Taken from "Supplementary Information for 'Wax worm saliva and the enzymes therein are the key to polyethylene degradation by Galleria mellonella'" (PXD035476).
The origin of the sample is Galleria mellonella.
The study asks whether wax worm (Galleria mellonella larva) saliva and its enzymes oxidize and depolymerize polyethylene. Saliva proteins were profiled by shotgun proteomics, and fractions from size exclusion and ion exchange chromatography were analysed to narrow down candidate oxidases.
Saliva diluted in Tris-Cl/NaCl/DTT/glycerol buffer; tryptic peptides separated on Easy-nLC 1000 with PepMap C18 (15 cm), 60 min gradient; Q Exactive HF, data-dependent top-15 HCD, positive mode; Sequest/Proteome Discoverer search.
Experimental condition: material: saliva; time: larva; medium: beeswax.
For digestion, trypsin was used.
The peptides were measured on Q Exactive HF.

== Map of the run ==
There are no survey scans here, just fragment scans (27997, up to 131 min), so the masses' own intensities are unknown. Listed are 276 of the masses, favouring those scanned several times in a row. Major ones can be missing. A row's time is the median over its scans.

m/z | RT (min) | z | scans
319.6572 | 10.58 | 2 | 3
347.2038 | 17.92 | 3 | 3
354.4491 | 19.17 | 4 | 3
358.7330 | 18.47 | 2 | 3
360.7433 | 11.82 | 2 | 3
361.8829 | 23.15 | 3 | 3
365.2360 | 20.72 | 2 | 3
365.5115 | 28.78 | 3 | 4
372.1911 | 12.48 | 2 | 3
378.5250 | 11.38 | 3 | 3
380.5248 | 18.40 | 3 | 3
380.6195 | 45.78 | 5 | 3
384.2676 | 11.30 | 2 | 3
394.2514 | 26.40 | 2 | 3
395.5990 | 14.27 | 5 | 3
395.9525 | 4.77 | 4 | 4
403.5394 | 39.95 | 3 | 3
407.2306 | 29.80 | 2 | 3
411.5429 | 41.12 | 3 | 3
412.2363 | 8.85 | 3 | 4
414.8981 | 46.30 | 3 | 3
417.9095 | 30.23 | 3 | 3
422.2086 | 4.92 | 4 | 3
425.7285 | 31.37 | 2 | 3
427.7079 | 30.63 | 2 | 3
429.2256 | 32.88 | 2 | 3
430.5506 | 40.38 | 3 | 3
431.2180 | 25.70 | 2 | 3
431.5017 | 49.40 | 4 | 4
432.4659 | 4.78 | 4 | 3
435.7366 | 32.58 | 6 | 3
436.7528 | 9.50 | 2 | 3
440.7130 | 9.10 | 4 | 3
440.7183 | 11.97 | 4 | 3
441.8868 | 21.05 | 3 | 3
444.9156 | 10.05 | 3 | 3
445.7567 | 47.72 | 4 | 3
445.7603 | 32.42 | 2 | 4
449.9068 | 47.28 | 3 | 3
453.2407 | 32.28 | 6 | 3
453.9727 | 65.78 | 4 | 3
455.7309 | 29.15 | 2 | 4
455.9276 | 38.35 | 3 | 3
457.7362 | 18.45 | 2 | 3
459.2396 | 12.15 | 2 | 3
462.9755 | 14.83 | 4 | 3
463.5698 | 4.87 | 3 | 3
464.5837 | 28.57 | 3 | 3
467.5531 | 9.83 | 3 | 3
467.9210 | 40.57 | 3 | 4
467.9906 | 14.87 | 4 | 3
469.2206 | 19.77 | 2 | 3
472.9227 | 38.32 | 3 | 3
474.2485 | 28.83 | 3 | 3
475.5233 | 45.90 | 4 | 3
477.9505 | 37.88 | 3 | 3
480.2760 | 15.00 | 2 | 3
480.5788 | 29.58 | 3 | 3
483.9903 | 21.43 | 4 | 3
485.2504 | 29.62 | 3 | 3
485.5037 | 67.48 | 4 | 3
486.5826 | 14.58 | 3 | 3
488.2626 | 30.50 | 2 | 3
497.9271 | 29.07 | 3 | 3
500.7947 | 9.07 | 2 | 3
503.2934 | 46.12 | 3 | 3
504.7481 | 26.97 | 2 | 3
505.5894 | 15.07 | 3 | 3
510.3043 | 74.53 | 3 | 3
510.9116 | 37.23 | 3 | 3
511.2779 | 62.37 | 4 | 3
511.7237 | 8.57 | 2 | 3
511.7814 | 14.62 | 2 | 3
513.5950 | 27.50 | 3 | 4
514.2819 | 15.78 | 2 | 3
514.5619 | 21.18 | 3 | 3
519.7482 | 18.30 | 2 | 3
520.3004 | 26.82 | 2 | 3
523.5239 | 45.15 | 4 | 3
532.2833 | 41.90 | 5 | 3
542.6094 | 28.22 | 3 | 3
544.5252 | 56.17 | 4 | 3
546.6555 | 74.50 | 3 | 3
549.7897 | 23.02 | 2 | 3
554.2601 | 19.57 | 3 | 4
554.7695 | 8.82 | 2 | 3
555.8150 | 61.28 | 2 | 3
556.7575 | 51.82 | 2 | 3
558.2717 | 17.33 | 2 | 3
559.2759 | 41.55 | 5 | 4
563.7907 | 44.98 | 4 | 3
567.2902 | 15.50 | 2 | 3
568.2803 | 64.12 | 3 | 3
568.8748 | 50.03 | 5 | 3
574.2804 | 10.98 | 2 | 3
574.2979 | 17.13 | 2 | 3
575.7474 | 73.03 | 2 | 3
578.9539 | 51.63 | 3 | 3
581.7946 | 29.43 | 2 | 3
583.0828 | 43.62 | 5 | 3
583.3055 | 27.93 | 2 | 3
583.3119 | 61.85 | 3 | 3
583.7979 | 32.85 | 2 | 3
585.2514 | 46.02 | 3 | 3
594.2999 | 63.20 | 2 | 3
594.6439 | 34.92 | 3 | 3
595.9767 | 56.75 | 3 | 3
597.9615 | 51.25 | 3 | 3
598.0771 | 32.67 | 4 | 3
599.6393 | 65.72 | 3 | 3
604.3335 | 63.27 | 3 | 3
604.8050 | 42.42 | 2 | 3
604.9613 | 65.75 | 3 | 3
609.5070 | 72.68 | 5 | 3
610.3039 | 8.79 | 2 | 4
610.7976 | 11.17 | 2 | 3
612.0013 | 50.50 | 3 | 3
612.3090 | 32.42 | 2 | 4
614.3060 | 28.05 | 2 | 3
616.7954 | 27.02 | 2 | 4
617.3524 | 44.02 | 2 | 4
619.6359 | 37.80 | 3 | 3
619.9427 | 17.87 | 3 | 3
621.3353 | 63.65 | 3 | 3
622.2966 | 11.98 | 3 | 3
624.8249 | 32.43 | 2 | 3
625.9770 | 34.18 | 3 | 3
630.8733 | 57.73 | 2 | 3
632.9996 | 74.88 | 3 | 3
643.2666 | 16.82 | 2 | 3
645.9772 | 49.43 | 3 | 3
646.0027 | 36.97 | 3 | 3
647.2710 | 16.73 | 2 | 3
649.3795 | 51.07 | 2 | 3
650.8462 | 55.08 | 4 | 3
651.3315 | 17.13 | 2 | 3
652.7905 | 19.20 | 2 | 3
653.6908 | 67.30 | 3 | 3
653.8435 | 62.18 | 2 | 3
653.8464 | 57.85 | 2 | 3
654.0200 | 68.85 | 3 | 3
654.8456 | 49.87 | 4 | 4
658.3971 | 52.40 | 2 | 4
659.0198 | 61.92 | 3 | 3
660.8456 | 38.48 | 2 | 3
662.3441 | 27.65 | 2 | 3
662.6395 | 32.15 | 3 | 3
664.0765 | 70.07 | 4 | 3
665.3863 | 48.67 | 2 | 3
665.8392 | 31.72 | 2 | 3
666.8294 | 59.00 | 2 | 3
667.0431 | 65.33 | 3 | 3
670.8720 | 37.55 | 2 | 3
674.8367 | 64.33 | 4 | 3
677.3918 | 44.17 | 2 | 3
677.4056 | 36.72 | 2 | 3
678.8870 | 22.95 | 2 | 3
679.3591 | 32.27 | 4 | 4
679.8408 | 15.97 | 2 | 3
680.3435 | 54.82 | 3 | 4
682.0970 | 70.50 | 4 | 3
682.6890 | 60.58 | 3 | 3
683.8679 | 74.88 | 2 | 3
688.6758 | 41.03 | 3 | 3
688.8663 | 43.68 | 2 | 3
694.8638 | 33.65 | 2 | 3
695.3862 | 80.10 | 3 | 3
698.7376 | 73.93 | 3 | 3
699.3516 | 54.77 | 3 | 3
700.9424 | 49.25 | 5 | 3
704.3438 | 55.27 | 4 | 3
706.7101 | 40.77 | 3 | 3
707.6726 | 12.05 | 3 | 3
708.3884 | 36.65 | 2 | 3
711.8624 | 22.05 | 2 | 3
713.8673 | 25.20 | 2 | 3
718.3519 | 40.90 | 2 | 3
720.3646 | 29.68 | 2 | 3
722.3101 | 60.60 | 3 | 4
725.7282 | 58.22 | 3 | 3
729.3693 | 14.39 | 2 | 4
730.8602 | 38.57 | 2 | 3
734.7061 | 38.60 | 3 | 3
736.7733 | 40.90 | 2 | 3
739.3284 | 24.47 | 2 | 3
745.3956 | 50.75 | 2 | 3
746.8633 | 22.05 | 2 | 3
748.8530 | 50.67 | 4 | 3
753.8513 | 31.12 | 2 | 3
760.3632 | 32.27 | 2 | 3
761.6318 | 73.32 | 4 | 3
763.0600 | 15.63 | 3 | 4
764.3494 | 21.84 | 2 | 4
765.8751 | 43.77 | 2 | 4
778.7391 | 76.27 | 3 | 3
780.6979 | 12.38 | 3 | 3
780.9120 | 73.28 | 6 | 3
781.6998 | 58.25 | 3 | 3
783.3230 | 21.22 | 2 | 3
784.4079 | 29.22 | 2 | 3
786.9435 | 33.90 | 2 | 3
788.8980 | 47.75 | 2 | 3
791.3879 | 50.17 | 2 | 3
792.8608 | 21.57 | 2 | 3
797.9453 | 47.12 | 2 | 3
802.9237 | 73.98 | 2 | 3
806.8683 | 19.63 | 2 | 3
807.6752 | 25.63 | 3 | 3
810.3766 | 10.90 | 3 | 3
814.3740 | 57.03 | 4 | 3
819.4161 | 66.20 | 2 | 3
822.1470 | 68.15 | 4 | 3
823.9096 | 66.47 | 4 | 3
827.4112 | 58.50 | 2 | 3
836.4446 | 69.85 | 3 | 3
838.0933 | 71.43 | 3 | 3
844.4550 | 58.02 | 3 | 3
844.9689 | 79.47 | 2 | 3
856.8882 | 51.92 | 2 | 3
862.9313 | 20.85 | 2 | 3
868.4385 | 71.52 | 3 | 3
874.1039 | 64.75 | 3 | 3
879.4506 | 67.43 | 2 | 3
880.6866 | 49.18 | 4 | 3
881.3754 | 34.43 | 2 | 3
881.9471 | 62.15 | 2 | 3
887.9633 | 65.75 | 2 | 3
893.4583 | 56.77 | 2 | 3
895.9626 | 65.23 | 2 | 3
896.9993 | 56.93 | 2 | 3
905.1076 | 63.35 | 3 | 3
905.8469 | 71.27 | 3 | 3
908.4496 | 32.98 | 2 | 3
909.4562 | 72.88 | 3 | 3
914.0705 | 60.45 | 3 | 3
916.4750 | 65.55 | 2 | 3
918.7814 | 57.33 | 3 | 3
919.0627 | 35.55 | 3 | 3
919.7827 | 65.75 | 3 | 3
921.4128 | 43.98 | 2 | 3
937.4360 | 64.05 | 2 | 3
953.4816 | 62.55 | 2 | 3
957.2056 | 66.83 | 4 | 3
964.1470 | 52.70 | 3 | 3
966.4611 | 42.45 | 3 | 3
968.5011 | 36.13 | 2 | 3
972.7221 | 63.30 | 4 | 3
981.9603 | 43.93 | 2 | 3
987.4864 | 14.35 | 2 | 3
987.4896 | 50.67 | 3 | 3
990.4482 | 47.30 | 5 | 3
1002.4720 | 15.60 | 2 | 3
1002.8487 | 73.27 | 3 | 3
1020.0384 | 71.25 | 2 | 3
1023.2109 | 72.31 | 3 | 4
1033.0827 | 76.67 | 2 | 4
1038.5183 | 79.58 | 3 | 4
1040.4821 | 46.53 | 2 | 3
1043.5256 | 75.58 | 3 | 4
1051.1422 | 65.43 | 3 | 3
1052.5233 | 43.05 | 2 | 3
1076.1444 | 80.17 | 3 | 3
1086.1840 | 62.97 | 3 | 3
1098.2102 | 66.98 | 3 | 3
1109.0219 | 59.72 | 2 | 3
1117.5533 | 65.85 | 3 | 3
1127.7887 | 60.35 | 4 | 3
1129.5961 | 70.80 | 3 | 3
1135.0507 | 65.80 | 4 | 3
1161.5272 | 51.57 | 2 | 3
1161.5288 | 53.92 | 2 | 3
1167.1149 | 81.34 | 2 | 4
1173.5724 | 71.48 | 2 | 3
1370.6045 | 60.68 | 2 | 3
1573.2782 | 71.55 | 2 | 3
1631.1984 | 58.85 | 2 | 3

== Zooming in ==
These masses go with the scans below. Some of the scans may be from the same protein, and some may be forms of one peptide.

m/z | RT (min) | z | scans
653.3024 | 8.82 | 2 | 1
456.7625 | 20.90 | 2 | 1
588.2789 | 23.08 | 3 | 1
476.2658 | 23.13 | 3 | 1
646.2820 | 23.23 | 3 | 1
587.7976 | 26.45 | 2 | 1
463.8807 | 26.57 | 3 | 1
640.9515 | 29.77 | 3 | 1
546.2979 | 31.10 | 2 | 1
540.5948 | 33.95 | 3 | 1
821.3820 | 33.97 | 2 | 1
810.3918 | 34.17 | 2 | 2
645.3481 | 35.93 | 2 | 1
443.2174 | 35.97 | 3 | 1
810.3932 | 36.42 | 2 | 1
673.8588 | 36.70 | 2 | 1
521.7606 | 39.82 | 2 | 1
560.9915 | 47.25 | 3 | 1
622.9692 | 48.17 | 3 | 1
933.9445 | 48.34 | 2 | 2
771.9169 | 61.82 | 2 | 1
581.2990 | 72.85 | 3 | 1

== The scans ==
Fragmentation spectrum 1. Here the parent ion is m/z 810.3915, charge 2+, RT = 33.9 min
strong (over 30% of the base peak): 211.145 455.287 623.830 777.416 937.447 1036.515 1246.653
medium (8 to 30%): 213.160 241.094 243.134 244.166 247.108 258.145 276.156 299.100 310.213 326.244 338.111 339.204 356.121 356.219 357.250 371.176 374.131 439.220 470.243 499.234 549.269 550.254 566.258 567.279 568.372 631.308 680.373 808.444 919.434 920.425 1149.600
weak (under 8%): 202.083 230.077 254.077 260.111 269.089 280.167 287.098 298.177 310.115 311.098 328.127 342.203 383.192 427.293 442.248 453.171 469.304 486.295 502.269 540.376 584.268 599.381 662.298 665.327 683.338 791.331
Peptide candidates:
- GDGGSPLVC(cam)PIQYEK, probability 99%
From: Phenoloxidase-activating factor 2 (LOC113510063, A0A6J1W8N1)
Interpreted peaks: 202.08 a3; 211.15 internal PL; 213.16 internal LV; 230.08 b3; 258.15 y2-18; 269.09 b4-18; 276.16 y2; 280.17 internal SPL-18; 287.10 b4; 298.18 internal SPL; 310.21 internal PLV; 339.20 internal PIQ; 356.12 b5-18; 371.18 internal C(cam)PI; 374.13 b5; 439.22 y3; 453.17 b6-18; 470.24 internal PLVC(cam); 499.23 internal C(cam)PIQ; 502.27 internal PIQY; 549.27 y4-18; 550.25 y4-17; 566.26 b7-18; 567.28 y4; 584.27 b7; 623.83 y10(2+); 631.31 internal PIQYE; 665.33 b8-18; 683.34 b8; 777.42 y6; 919.43 y7-18; 920.43 y7-17; 937.45 y7; 1036.52 y8; 1149.60 y9; 1246.65 y10

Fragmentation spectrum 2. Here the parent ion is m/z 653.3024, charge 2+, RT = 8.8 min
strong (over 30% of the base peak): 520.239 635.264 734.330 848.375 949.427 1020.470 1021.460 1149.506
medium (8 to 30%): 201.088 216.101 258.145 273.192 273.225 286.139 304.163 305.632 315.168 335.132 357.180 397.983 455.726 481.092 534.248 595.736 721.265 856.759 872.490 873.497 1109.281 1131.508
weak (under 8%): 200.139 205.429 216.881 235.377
Peptide candidates:
- GVEATNVDSEER, probability 99%
From: Apoptosis-inducing factor 3 isoform X1 (LOC113515218, A0ABM3MLM7)
Interpreted peaks: 201.09 internal EA; 258.15 a3; 286.14 b3; 304.16 y2; 315.17 internal TNV; 357.18 b4; 520.24 y4; 635.26 y5; 734.33 y6; 848.38 y7; 949.43 y8; 1020.47 y9; 1131.51 y10-18; 1149.51 y10

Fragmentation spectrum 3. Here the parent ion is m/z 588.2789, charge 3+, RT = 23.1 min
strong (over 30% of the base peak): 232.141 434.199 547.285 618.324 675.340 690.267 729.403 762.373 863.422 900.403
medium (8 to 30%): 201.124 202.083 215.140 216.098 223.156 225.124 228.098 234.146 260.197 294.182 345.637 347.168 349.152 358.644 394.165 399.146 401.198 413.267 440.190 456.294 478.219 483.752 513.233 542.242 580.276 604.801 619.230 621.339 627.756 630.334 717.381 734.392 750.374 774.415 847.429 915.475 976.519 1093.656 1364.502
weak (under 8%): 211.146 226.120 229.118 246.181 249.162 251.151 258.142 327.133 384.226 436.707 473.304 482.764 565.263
Peptide candidates:
- C(cam)THYGAPLTSGALSDGR, probability 99%
From: Apoptosis-inducing factor 3 isoform X1 (LOC113515218, A0ABM3MLM7)
Interpreted peaks: 201.12 internal LS; 211.15 internal PL; 215.14 internal LT; 216.10 internal SGA; 226.12 internal GAP; 232.14 y2; 345.64 b6(2+); 347.17 y3; 394.17 b7(2+); 399.15 b3; 434.20 y4; 547.29 y5; 618.32 y6; 619.23 b5; 675.34 y7; 690.27 b6; 762.37 y8; 863.42 y9; 900.40 b8

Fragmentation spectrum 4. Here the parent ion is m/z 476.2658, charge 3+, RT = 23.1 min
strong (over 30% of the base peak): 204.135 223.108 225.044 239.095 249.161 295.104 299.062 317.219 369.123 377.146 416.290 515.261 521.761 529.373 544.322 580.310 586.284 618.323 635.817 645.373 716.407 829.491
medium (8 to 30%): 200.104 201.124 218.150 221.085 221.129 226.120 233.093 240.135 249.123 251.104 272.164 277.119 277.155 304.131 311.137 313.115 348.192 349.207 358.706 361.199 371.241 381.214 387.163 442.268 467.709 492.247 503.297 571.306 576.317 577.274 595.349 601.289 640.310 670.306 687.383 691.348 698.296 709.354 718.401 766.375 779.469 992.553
Peptide candidates:
- YSALYLATGSKPR, probability 85%
- something unlisted, probability 15%
From: Apoptosis-inducing factor 3 isoform X1 (LOC113515218, A0ABM3MLM7)
Interpreted peaks: 223.11 a2; 233.09 b2-18; 251.10 b2; 304.13 b3-18; 348.19 internal ALY; 358.71 y7(2+); 544.32 y5; 618.32 b12-17(2+); 645.37 y6; 716.41 y7; 829.49 y8; 992.55 y9
Apparently also in the isolation window: KVDVEFEAQYAK/3 at m/z 476.25, with 218.15 y2; 381.21 y3; 442.27 b4; 580.31 y5; 709.35 y6

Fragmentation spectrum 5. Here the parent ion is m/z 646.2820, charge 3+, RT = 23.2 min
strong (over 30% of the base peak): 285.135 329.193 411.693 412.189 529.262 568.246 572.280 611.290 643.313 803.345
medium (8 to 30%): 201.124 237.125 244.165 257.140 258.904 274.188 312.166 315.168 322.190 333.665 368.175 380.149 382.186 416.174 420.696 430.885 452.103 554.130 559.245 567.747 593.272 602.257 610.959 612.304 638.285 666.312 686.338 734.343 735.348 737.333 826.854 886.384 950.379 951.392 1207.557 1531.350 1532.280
Peptide candidates:
- HFMLHSSFM(ox)C(cam)AGGEPGR, probability 99%
From: Phenoloxidase-activating factor 2 (LOC113510063, A0A6J1W8N1)
Interpreted peaks: 257.14 a2; 285.14 b2; 312.17 y3-17; 329.19 y3; 333.67 b5(2+); 368.18 b6-18(2+); 411.69 b7-18(2+); 416.17 b3; 420.70 b7(2+); 529.26 b4; 567.75 b9(2+); 568.25 b9(2+) M+1; 572.28 y6; 643.31 y7; 666.31 b5; 735.35 b6-18; 803.35 y8; 826.85 y15(2+); 886.38 y9-64; 950.38 y9

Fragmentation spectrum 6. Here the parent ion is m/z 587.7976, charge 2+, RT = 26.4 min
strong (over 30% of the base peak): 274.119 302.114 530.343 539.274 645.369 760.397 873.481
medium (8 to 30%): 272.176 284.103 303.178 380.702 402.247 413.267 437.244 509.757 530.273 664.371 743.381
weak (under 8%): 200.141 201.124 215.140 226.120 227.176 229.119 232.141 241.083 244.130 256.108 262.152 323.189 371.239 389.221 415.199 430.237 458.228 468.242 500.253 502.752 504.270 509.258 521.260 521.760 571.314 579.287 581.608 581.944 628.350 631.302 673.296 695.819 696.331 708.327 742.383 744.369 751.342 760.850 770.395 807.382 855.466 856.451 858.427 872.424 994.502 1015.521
Peptide candidates:
- DWIDDKVAGR, probability 99%
From: Phenoloxidase-activating factor 2 (LOC113510063, A0A6J1W8N1)
Interpreted peaks: 201.12 internal ID-28; 229.12 internal ID; 232.14 y2; 244.13 internal DK; 274.12 a2; 284.10 b2-18; 302.11 b2; 303.18 y3; 323.19 y6(2+); 380.70 y7(2+); 402.25 y4; 415.20 b3; 437.24 y8(2+); 458.23 internal DDKV; 530.34 y5; 579.29 precursor-17(2+); 645.37 y6; 742.38 y7-18; 760.40 y7; 855.47 y8-18; 856.45 y8-17; 872.42 b7; 873.48 y8

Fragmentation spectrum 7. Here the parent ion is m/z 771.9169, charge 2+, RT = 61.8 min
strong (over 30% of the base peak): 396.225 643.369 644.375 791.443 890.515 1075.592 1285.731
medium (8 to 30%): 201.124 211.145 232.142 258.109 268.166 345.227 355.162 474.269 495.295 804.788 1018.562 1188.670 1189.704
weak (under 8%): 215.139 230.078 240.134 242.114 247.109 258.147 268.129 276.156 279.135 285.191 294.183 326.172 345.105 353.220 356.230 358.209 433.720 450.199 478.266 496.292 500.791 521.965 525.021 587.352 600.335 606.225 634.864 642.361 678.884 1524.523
Peptide candidates:
- DAAPLGQVFGLEIGR, probability 99%
From: Apoptosis-inducing factor 3 isoform X1 (LOC113515218, A0ABM3MLM7)
Interpreted peaks: 211.15 internal PL; 232.14 y2; 240.13 internal AAP; 258.11 b3; 268.17 internal PLG; 345.23 y3; 353.22 internal AAPL; 355.16 b4; 396.23 y7(2+); 474.27 y4; 495.30 internal PLGQV; 587.35 y5; 642.36 internal PLGQVF; 643.37 y12(2+); 644.38 y6; 678.88 y13(2+); 791.44 y7; 890.52 y8; 1018.56 y9; 1075.59 y10; 1188.67 y11; 1285.73 y12

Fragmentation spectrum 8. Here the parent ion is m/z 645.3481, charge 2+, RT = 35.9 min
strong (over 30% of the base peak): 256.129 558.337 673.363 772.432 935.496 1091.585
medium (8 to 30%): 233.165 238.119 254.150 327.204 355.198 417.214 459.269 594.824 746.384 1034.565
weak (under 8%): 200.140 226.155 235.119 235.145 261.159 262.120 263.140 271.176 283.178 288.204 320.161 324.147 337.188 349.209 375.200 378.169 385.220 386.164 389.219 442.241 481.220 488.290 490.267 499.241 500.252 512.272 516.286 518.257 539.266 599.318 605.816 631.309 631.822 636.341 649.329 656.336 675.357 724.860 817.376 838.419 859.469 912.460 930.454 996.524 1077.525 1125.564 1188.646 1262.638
Peptide candidates:
- TPGVYVDVGNLR, probability 99%
From: Phenoloxidase-activating factor 2 (LOC113510063, A0A6J1W8N1)
Interpreted peaks: 235.15 internal VY-28; 238.12 b3-18; 254.15 internal PGV; 256.13 b3; 263.14 internal VY; 271.18 y2-17; 288.20 y2; 320.16 internal GVY; 327.20 a4; 337.19 y6(2+); 355.20 b4; 378.17 internal YVD; 385.22 y3-17; 417.21 internal PGVY; 442.24 y4-17; 459.27 y4; 490.27 a5; 500.25 b5-18; 516.29 internal PGVYV; 518.26 b5; 558.34 y5; 594.82 y11(2+); 599.32 b6-18; 631.31 internal PGVYVD; 636.34 precursor-18(2+); 656.34 y6-17; 673.36 y6; 772.43 y7; 935.50 y8; 1034.57 y9; 1091.59 y10; 1188.65 y11
Apparently also in the isolation window: LFNLWHEHLPHYTTK/3 at m/z 646.00, with 261.16 b2; 349.21 y3; 488.29 b4; 512.27 y4; 649.33 y5; 746.38 y6; 859.47 y7; 996.52 y8; 1077.53 b8; 1125.56 y9; 1262.64 y10

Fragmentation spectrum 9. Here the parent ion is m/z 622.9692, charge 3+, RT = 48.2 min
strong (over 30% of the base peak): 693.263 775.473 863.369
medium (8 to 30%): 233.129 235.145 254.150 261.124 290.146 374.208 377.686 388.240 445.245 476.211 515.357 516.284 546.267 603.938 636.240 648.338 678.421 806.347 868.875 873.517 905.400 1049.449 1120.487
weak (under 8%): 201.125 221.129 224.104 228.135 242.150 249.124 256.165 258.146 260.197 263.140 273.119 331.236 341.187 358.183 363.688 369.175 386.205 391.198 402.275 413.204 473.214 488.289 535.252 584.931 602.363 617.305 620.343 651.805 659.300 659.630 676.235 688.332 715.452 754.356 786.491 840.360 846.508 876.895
Peptide candidates:
- YVQSGIVAWGIGC(cam)GEDR, probability 99%
From: Phenoloxidase-activating factor 2 (LOC113510063, A0A6J1W8N1)
Interpreted peaks: 228.14 internal VQ; 235.15 a2; 258.15 internal SGI; 263.14 b2; 273.12 y2-17; 290.15 y2; 386.21 internal QSGI; 391.20 b3; 476.21 y4; 535.25 b5; 620.34 a6; 636.24 y5; 648.34 b6; 676.24 y6-17; 693.26 y6; 806.35 y7; 863.37 y8; 1049.45 y9; 1120.49 y10

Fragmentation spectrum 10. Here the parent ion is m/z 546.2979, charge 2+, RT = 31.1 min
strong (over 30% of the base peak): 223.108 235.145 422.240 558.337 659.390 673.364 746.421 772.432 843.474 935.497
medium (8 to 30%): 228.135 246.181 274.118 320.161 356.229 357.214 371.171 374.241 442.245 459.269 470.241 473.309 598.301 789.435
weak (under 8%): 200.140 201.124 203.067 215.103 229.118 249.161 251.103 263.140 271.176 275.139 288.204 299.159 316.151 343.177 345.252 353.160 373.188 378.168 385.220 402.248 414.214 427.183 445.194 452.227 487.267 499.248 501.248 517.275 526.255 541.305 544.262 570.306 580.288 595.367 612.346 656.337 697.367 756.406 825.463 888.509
Relative to scan 8, this peptide measures about 198.10 Da lighter. Shared peaks include scan 8's y2, y4, y5, y6, y7 and y8. Moved by the same mass: that scan's b5 to 320.16 (b3 here).
Peptide candidates:
- GVYVDVGNLR, probability 99%
From: Phenoloxidase-activating factor 2 (LOC113510063, A0A6J1W8N1)
Interpreted peaks: 271.18 y2-17; 288.20 y2; 320.16 b3; 378.17 internal YVD; 385.22 y3-17; 402.25 y3; 442.25 y4-17; 459.27 y4; 558.34 y5; 656.34 y6-17; 673.36 y6; 772.43 y7; 935.50 y8

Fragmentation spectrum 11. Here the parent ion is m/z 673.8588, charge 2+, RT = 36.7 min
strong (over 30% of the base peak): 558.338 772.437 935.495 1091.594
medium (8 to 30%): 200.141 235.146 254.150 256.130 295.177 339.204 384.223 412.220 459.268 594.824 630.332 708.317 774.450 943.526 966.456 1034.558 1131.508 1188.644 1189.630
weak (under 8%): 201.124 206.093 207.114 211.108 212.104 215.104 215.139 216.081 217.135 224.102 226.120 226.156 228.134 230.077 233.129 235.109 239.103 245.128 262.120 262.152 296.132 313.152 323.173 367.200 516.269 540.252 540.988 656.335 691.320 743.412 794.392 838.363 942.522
Against scan 8, the neutral mass is about 57.02 Da heavier. The peaks in common include scan 8's y4, y5, y7, y8, y9, y10, y11 and y11(2+). Shifted by that mass: scan 8's b3 to 313.15, b4 to 412.22.
Peptide candidates:
- (cam)-TPGVYVDVGNLR, probability 80%
- something unlisted, probability 20%
From: Phenoloxidase-activating factor 2 (LOC113510063, A0A6J1W8N1), if the peptide is right
Interpreted peaks: 215.10 internal VD; 228.13 a2; 254.15 internal PGV; 256.13 b2; 313.15 b3; 384.22 a4; 412.22 b4; 459.27 y4; 558.34 y5; 594.82 y11(2+); 772.44 y7; 935.50 y8; 1034.56 y9; 1091.59 y10; 1188.64 y11

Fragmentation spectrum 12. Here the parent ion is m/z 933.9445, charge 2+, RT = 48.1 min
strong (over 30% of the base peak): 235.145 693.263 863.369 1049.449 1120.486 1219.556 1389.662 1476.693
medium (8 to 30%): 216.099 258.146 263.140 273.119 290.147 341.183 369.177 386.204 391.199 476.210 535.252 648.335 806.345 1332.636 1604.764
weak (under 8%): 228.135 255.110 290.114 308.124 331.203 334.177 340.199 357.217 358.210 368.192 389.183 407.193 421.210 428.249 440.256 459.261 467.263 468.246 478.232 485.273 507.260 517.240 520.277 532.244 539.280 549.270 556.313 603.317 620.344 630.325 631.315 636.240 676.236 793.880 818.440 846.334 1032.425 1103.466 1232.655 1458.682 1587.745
The same neutral mass as scan 9, at another charge and at about the same time. The peaks in common include that scan's y2, y4, y5, y6, y7, y8, y9 and y10.
Peptide candidates:
- YVQSGIVAWGIGC(cam)GEDR, probability 99%
From: Phenoloxidase-activating factor 2 (LOC113510063, A0A6J1W8N1)
Interpreted peaks: 216.10 internal QS; 228.14 internal VQ; 235.15 a2; 258.15 internal SGI; 263.14 b2; 273.12 y2-17; 290.15 y2; 357.22 internal SGIV; 386.20 internal QSGI; 391.20 b3; 476.21 y4; 478.23 b4; 507.26 a5; 517.24 b5-18; 535.25 b5; 620.34 a6; 630.33 b6-18; 631.32 b6-17; 636.24 y5; 648.34 b6; 676.24 y6-17; 693.26 y6; 793.88 y15-18(2+); 806.35 y7; 818.44 b8; 863.37 y8; 1032.43 y9-17; 1049.45 y9; 1103.47 y10-17; 1120.49 y10; 1219.56 y11; 1332.64 y12; 1389.66 y13; 1458.68 y14-18; 1476.69 y14; 1604.76 y15

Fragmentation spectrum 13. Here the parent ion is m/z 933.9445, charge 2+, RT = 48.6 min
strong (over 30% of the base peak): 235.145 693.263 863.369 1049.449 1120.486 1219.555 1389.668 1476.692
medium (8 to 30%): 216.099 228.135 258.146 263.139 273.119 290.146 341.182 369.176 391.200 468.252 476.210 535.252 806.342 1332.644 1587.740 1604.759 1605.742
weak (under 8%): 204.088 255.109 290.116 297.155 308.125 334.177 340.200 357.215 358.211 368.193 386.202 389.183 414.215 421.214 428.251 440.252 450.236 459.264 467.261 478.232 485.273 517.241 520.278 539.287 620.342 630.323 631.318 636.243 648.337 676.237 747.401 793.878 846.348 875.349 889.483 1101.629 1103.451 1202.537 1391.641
The same precursor as scan 12. Recurring here: scan 12's y8, y9, y10, y11, y12, y13, y14 and y15.
Peptide candidates:
- YVQSGIVAWGIGC(cam)GEDR, probability 99%
From: Phenoloxidase-activating factor 2 (LOC113510063, A0A6J1W8N1)
Interpreted peaks: 216.10 internal QS; 228.14 internal VQ; 235.15 a2; 258.15 internal SGI; 263.14 b2; 273.12 y2-17; 290.15 y2; 357.22 internal SGIV; 386.20 internal QSGI; 391.20 b3; 414.22 internal VAWG; 450.24 a4; 476.21 y4; 478.23 b4; 517.24 b5-18; 535.25 b5; 620.34 a6; 630.32 b6-18; 636.24 y5; 648.34 b6; 676.24 y6-17; 693.26 y6; 747.40 b7; 793.88 y15-18(2+); 806.34 y7; 846.35 y8-17; 863.37 y8; 1049.45 y9; 1103.45 y10-17; 1120.49 y10; 1202.54 y11-17; 1219.56 y11; 1332.64 y12; 1389.67 y13; 1476.69 y14; 1587.74 y15-17; 1604.76 y15

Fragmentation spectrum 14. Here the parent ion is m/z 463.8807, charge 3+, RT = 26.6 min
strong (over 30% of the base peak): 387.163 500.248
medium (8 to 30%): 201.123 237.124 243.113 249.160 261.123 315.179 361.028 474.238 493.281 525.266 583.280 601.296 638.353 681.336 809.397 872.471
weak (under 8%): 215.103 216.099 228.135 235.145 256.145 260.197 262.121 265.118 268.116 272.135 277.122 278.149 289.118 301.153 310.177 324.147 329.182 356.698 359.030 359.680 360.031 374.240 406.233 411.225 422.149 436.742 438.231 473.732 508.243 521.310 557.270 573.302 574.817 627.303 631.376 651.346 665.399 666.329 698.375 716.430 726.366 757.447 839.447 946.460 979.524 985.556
Peptide candidates:
- C(cam)PWHGAC(cam)FNIK, probability 90%
From: Apoptosis-inducing factor 3 isoform X1 (LOC113515218, A0ABM3MLM7)
Interpreted peaks: 260.20 y2; 374.24 y3; 473.73 y8(2+); 474.24 y8(2+) M+1; 521.31 y4; 681.34 y5; 809.40 y7; 946.46 y8

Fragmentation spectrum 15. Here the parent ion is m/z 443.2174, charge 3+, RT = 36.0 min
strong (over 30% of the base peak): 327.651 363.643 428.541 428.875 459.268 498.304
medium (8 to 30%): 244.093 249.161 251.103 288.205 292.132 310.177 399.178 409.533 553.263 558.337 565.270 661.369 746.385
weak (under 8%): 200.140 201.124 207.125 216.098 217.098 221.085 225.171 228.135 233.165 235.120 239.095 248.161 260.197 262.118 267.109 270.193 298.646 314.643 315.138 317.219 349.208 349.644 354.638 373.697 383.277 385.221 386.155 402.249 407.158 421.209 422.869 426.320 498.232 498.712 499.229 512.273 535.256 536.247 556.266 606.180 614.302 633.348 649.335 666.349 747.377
Peptide candidates:
- TPGVYVDVGNLR and a calcium ion in place of two protons (+37.947 Da), position not fixed by the fragments, probability 40%
- something unlisted, probability 60%
From: Phenoloxidase-activating factor 2 (LOC113510063, A0A6J1W8N1), if the peptide is right
Interpreted peaks: 228.14 a3; 270.19 y2-18; 288.21 y2; 385.22 y3-17; 402.25 y3; 409.53 y11(3+); 459.27 y4; 556.27 y10-18(2+); 558.34 y5; 565.27 y10(2+)

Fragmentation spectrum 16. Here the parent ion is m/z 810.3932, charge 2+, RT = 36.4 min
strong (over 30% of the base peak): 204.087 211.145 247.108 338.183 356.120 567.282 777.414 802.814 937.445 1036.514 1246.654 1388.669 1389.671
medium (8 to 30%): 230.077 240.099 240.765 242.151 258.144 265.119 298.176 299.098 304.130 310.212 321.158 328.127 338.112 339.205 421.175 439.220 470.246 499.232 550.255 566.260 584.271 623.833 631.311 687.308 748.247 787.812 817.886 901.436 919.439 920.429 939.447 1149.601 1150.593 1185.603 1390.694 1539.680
The same precursor as scan 1, but 3 min later. Shared peaks include scan 1's y3, y4, y6, y7, y8, y9, y10 and y10(2+).
Peptide candidates:
- GDGGSPLVC(cam)PIQYEK, probability 99%
From: Phenoloxidase-activating factor 2 (LOC113510063, A0A6J1W8N1)
Interpreted peaks: 211.15 internal PL; 230.08 b3; 242.15 internal IQ; 258.14 y2-18; 298.18 internal SPL; 310.21 internal PLV; 339.21 internal PIQ; 356.12 b5-18; 421.18 internal QYE; 439.22 y3; 470.25 internal PLVC(cam); 499.23 internal C(cam)PIQ; 550.26 y4-17; 566.26 b7-18; 567.28 y4; 584.27 b7; 623.83 y10(2+); 631.31 internal PIQYE; 777.41 y6; 919.44 y7-18; 920.43 y7-17; 937.45 y7; 1036.51 y8; 1149.60 y9; 1246.65 y10; 1390.69 y12

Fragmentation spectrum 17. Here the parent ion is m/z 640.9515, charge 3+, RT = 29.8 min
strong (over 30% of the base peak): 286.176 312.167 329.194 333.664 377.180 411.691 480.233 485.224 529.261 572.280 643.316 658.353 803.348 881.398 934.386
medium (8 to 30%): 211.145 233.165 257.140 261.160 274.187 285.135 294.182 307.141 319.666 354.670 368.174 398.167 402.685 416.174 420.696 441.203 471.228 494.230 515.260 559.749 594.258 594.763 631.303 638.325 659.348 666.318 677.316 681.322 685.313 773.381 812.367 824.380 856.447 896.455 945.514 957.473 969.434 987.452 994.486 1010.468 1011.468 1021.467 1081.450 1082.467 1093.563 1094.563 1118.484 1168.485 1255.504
Compared with scan 5, the neutral mass is about 15.99 Da lighter. The peaks in common include scan 5's b4, b5, b5(2+), b7(2+), y3, y6, y7 and y8. Moved by the same mass, divided by the ion's charge: scan 5's b9(2+) to 559.75, y9 to 934.39.
Peptide candidates:
- HFMLHSSFMC(cam)AGGEPGR, probability 99%
From: Phenoloxidase-activating factor 2 (LOC113510063, A0A6J1W8N1)
Interpreted peaks: 257.14 a2; 285.14 b2; 312.17 y3-17; 329.19 y3; 333.66 b5(2+); 368.17 b6-18(2+); 377.18 b6(2+); 398.17 b3-18; 411.69 b7-18(2+); 416.17 b3; 420.70 b7(2+); 485.22 b8-18(2+); 494.23 b8(2+); 515.26 y5; 529.26 b4; 559.75 b9(2+); 572.28 y6; 638.33 a5; 643.32 y7; 666.32 b5; 803.35 y8; 934.39 y9; 969.43 b8-18; 987.45 b8; 1081.45 y10; 1118.48 b9; 1168.49 y11

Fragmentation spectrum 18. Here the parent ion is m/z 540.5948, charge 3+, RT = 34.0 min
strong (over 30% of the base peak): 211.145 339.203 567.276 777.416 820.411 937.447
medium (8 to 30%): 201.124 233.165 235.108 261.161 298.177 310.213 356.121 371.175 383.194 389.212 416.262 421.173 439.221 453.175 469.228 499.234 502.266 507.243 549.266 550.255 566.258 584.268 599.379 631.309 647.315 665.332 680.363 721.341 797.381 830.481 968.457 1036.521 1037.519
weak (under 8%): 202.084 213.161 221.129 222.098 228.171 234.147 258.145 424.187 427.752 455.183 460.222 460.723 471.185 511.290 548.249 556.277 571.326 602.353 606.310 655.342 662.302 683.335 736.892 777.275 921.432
Same neutral mass as scan 1, in a different charge state and at about the same time. The peaks in common include scan 1's b7, b8, y3, y4, y6, y7 and y8.
Peptide candidates:
- GDGGSPLVC(cam)PIQYEK, probability 90%
From: Phenoloxidase-activating factor 2 (LOC113510063, A0A6J1W8N1)
Interpreted peaks: 202.08 a3; 211.15 internal PL; 213.16 internal LV; 258.15 y2-18; 298.18 internal SPL; 310.21 internal PLV; 339.20 internal PIQ; 356.12 b5-18; 371.18 internal C(cam)PI; 389.21 y6(2+); 421.17 internal QYE; 439.22 y3; 453.18 b6-18; 460.22 y7-18(2+); 460.72 y7-18(2+) M+1; 469.23 y7(2+); 471.19 b6; 499.23 internal C(cam)PIQ; 502.27 internal PIQY; 549.27 y4-18; 550.26 y4-17; 556.28 a7; 566.26 b7-18; 567.28 y4; 584.27 b7; 631.31 internal PIQYE; 655.34 a8; 665.33 b8-18; 680.36 y5; 683.34 b8; 777.42 y6; 937.45 y7; 1036.52 y8; 1037.52 y8 M+1

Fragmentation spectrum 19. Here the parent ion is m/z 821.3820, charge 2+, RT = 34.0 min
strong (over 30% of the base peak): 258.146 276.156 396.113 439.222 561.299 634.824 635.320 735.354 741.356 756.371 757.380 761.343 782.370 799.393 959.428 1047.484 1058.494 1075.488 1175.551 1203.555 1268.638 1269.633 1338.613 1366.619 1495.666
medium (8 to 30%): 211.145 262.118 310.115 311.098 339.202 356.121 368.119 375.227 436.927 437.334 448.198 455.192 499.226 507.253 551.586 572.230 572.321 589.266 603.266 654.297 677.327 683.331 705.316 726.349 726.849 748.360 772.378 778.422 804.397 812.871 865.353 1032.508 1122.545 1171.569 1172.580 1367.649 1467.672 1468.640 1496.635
Peptide candidates: unidentified

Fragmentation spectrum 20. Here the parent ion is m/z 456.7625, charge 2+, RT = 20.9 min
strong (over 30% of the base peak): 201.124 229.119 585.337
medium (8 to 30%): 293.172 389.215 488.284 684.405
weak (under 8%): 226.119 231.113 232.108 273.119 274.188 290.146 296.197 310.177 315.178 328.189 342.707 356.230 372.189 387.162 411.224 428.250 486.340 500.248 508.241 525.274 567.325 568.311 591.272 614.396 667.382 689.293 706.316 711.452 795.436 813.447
Peptide candidates:
- VEVPVVDR, probability 99%
From: Phenoloxidase-activating factor 2 (LOC113510063, A0A6J1W8N1)
Interpreted peaks: 201.12 a2; 229.12 b2; 273.12 y2-17; 290.15 y2; 293.17 y5(2+); 296.20 internal VPV; 310.18 b3-18; 328.19 b3; 342.71 y6(2+); 372.19 y3-17; 389.22 y3; 411.22 internal PVVD; 488.28 y4; 567.33 y5-18; 568.31 y5-17; 585.34 y5; 667.38 y6-17; 684.41 y6; 795.44 y7-18; 813.45 y7

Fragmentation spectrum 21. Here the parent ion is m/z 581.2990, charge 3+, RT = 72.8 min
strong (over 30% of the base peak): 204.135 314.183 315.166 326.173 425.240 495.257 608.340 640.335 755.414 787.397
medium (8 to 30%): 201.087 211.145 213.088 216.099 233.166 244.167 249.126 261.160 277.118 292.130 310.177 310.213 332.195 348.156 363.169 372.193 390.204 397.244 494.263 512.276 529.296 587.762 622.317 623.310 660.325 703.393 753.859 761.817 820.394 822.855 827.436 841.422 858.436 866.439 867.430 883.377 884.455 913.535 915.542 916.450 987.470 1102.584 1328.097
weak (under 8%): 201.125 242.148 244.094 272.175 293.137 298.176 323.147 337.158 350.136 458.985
Peptide candidates:
- DPIVSQFAEFLYQGK, probability 98%
From: Apoptosis-inducing factor 3 isoform X1 (LOC113515218, A0ABM3MLM7)
Interpreted peaks: 201.09 internal AE; 204.14 y2; 211.15 internal PI; 213.09 b2; 216.10 internal SQ; 233.17 internal FL-28; 249.13 internal EF-28; 261.16 internal FL; 277.12 internal EF; 292.13 internal YQ; 298.18 a3; 310.21 internal PIV; 314.18 y3-18; 315.17 y3-17; 326.17 b3; 332.20 y3; 348.16 internal FAE; 363.17 internal SQF; 372.19 internal EFL-18; 390.20 internal EFL; 397.24 a4; 425.24 b4; 494.26 b5-18; 495.26 y4; 512.28 b5; 608.34 y5; 622.32 b6-18; 623.31 b6-17; 640.34 b6; 755.41 y6; 787.40 b7; 841.42 b8-17; 858.44 b8; 866.44 y7-18; 867.43 y7-17; 884.46 y7; 987.47 b9

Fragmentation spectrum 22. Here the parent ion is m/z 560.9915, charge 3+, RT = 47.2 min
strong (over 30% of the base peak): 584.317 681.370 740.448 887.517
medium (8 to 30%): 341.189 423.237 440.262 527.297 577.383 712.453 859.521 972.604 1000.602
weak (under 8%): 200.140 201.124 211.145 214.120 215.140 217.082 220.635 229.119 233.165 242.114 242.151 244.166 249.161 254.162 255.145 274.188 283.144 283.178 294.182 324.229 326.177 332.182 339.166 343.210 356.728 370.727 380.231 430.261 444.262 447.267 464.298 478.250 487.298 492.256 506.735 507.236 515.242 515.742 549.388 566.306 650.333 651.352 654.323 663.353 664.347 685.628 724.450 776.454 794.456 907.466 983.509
Peptide candidates:
- PRPLLYFLPGSPPAR, probability 99%
From: Glutathione S-transferase 1 (Gst, A0A3G1T1G1)
Interpreted peaks: 211.15 internal PL; 220.64 y4(2+); 242.11 internal PGS; 254.16 b2; 255.15 y5-18(2+); 324.23 internal PLL; 332.18 y7-18(2+); 339.17 internal PGSP; 341.19 y7(2+); 343.21 y3; 370.73 b6(2+); 423.24 y4-17; 440.26 y4; 444.26 b7(2+); 464.30 b4; 527.30 y5; 549.39 a5; 566.31 y6-18; 577.38 b5; 584.32 y6; 663.35 y7-18; 664.35 y7-17; 681.37 y7; 712.45 a6; 740.45 b6; 794.46 y8; 859.52 a7; 887.52 b7; 972.60 a8; 1000.60 b8

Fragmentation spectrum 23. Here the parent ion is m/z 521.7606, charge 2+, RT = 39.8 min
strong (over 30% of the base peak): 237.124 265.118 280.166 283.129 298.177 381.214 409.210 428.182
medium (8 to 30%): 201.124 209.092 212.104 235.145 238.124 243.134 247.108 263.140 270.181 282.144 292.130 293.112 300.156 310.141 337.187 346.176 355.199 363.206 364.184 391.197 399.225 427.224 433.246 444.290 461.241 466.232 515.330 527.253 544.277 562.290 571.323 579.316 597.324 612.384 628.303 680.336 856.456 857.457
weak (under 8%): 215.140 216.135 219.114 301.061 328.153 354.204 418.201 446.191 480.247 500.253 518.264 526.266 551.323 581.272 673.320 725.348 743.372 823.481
Peptide candidates:
- GIEPTVYTY, probability 90%
From: Phenoloxidase-activating factor 2 (LOC113510063, A0A6J1W8N1)
Interpreted peaks: 265.12 y2-18; 280.17 internal PTV-18; 282.14 b3-18; 283.13 y2; 298.18 internal PTV; 300.16 b3; 310.14 internal EPT-18; 328.15 internal EPT; 428.18 y3-18; 446.19 y3; 461.24 internal PTVY; 480.25 b5-18; 527.25 y4-18; 562.29 internal PTVYT; 579.32 b6-18; 597.32 b6; 628.30 y5-18; 725.35 y6-18

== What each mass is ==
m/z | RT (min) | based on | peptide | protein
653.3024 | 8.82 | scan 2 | GVEATNVDSEER | Apoptosis-inducing factor 3 isoform X1 (A0ABM3MLM7)
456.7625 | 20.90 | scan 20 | VEVPVVDR | LOC113510063
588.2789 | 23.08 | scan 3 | C(cam)THYGAPLTSGALSDGR | Apoptosis-inducing factor 3 isoform X1 (A0ABM3MLM7)
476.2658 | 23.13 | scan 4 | YSALYLATGSKPR | Apoptosis-inducing factor 3 isoform X1 (A0ABM3MLM7)
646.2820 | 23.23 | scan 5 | HFMLHSSFM(ox)C(cam)AGGEPGR | LOC113510063
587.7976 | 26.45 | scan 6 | DWIDDKVAGR | LOC113510063
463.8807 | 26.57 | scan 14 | C(cam)PWHGAC(cam)FNIK | Apoptosis-inducing factor 3 isoform X1 (A0ABM3MLM7)
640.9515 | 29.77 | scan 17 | HFMLHSSFMC(cam)AGGEPGR | LOC113510063
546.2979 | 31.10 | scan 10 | GVYVDVGNLR | LOC113510063
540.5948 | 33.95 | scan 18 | GDGGSPLVC(cam)PIQYEK | LOC113510063
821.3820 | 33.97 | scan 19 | unlabelled | -
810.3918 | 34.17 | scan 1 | GDGGSPLVC(cam)PIQYEK | LOC113510063
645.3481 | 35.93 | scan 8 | TPGVYVDVGNLR | LOC113510063
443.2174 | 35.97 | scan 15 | TPGVYVDVGNLR with a calcium ion in place of two protons (+37.947 Da); the site is not settled (only a guess) | LOC113510063, if the peptide is right
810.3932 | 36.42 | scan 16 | GDGGSPLVC(cam)PIQYEK | LOC113510063
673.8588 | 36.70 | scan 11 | (cam)-TPGVYVDVGNLR (uncertain) | LOC113510063, if the peptide is right
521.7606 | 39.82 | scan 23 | GIEPTVYTY | LOC113510063
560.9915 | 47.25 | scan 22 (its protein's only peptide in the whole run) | PRPLLYFLPGSPPAR | Gst (rests on one peptide)
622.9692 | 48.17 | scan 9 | YVQSGIVAWGIGC(cam)GEDR | LOC113510063
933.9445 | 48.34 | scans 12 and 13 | YVQSGIVAWGIGC(cam)GEDR | LOC113510063
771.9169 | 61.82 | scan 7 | DAAPLGQVFGLEIGR | Apoptosis-inducing factor 3 isoform X1 (A0ABM3MLM7)
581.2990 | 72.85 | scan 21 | DPIVSQFAEFLYQGK | Apoptosis-inducing factor 3 isoform X1 (A0ABM3MLM7)

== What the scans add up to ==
- Scans 1, 5, 6, 8, 9, 10, 12, 13, 16, 17, 18, 20 and 23: 8 peptides of Phenoloxidase-activating factor 2 (LOC113510063, A0A6J1W8N1). These scans cover residues 196-203, 218-234, 239-253 and 256-303 of its 303 residues. Scans 11 and 15 may belong here too.
- Scans 2, 3, 4, 7, 14 and 21: 6 peptides of Apoptosis-inducing factor 3 isoform X1 (LOC113515218, A0ABM3MLM7). These scans cover residues 107-123, 126-136, 262-273, 285-297, 362-376 and 562-576 of its 596 residues.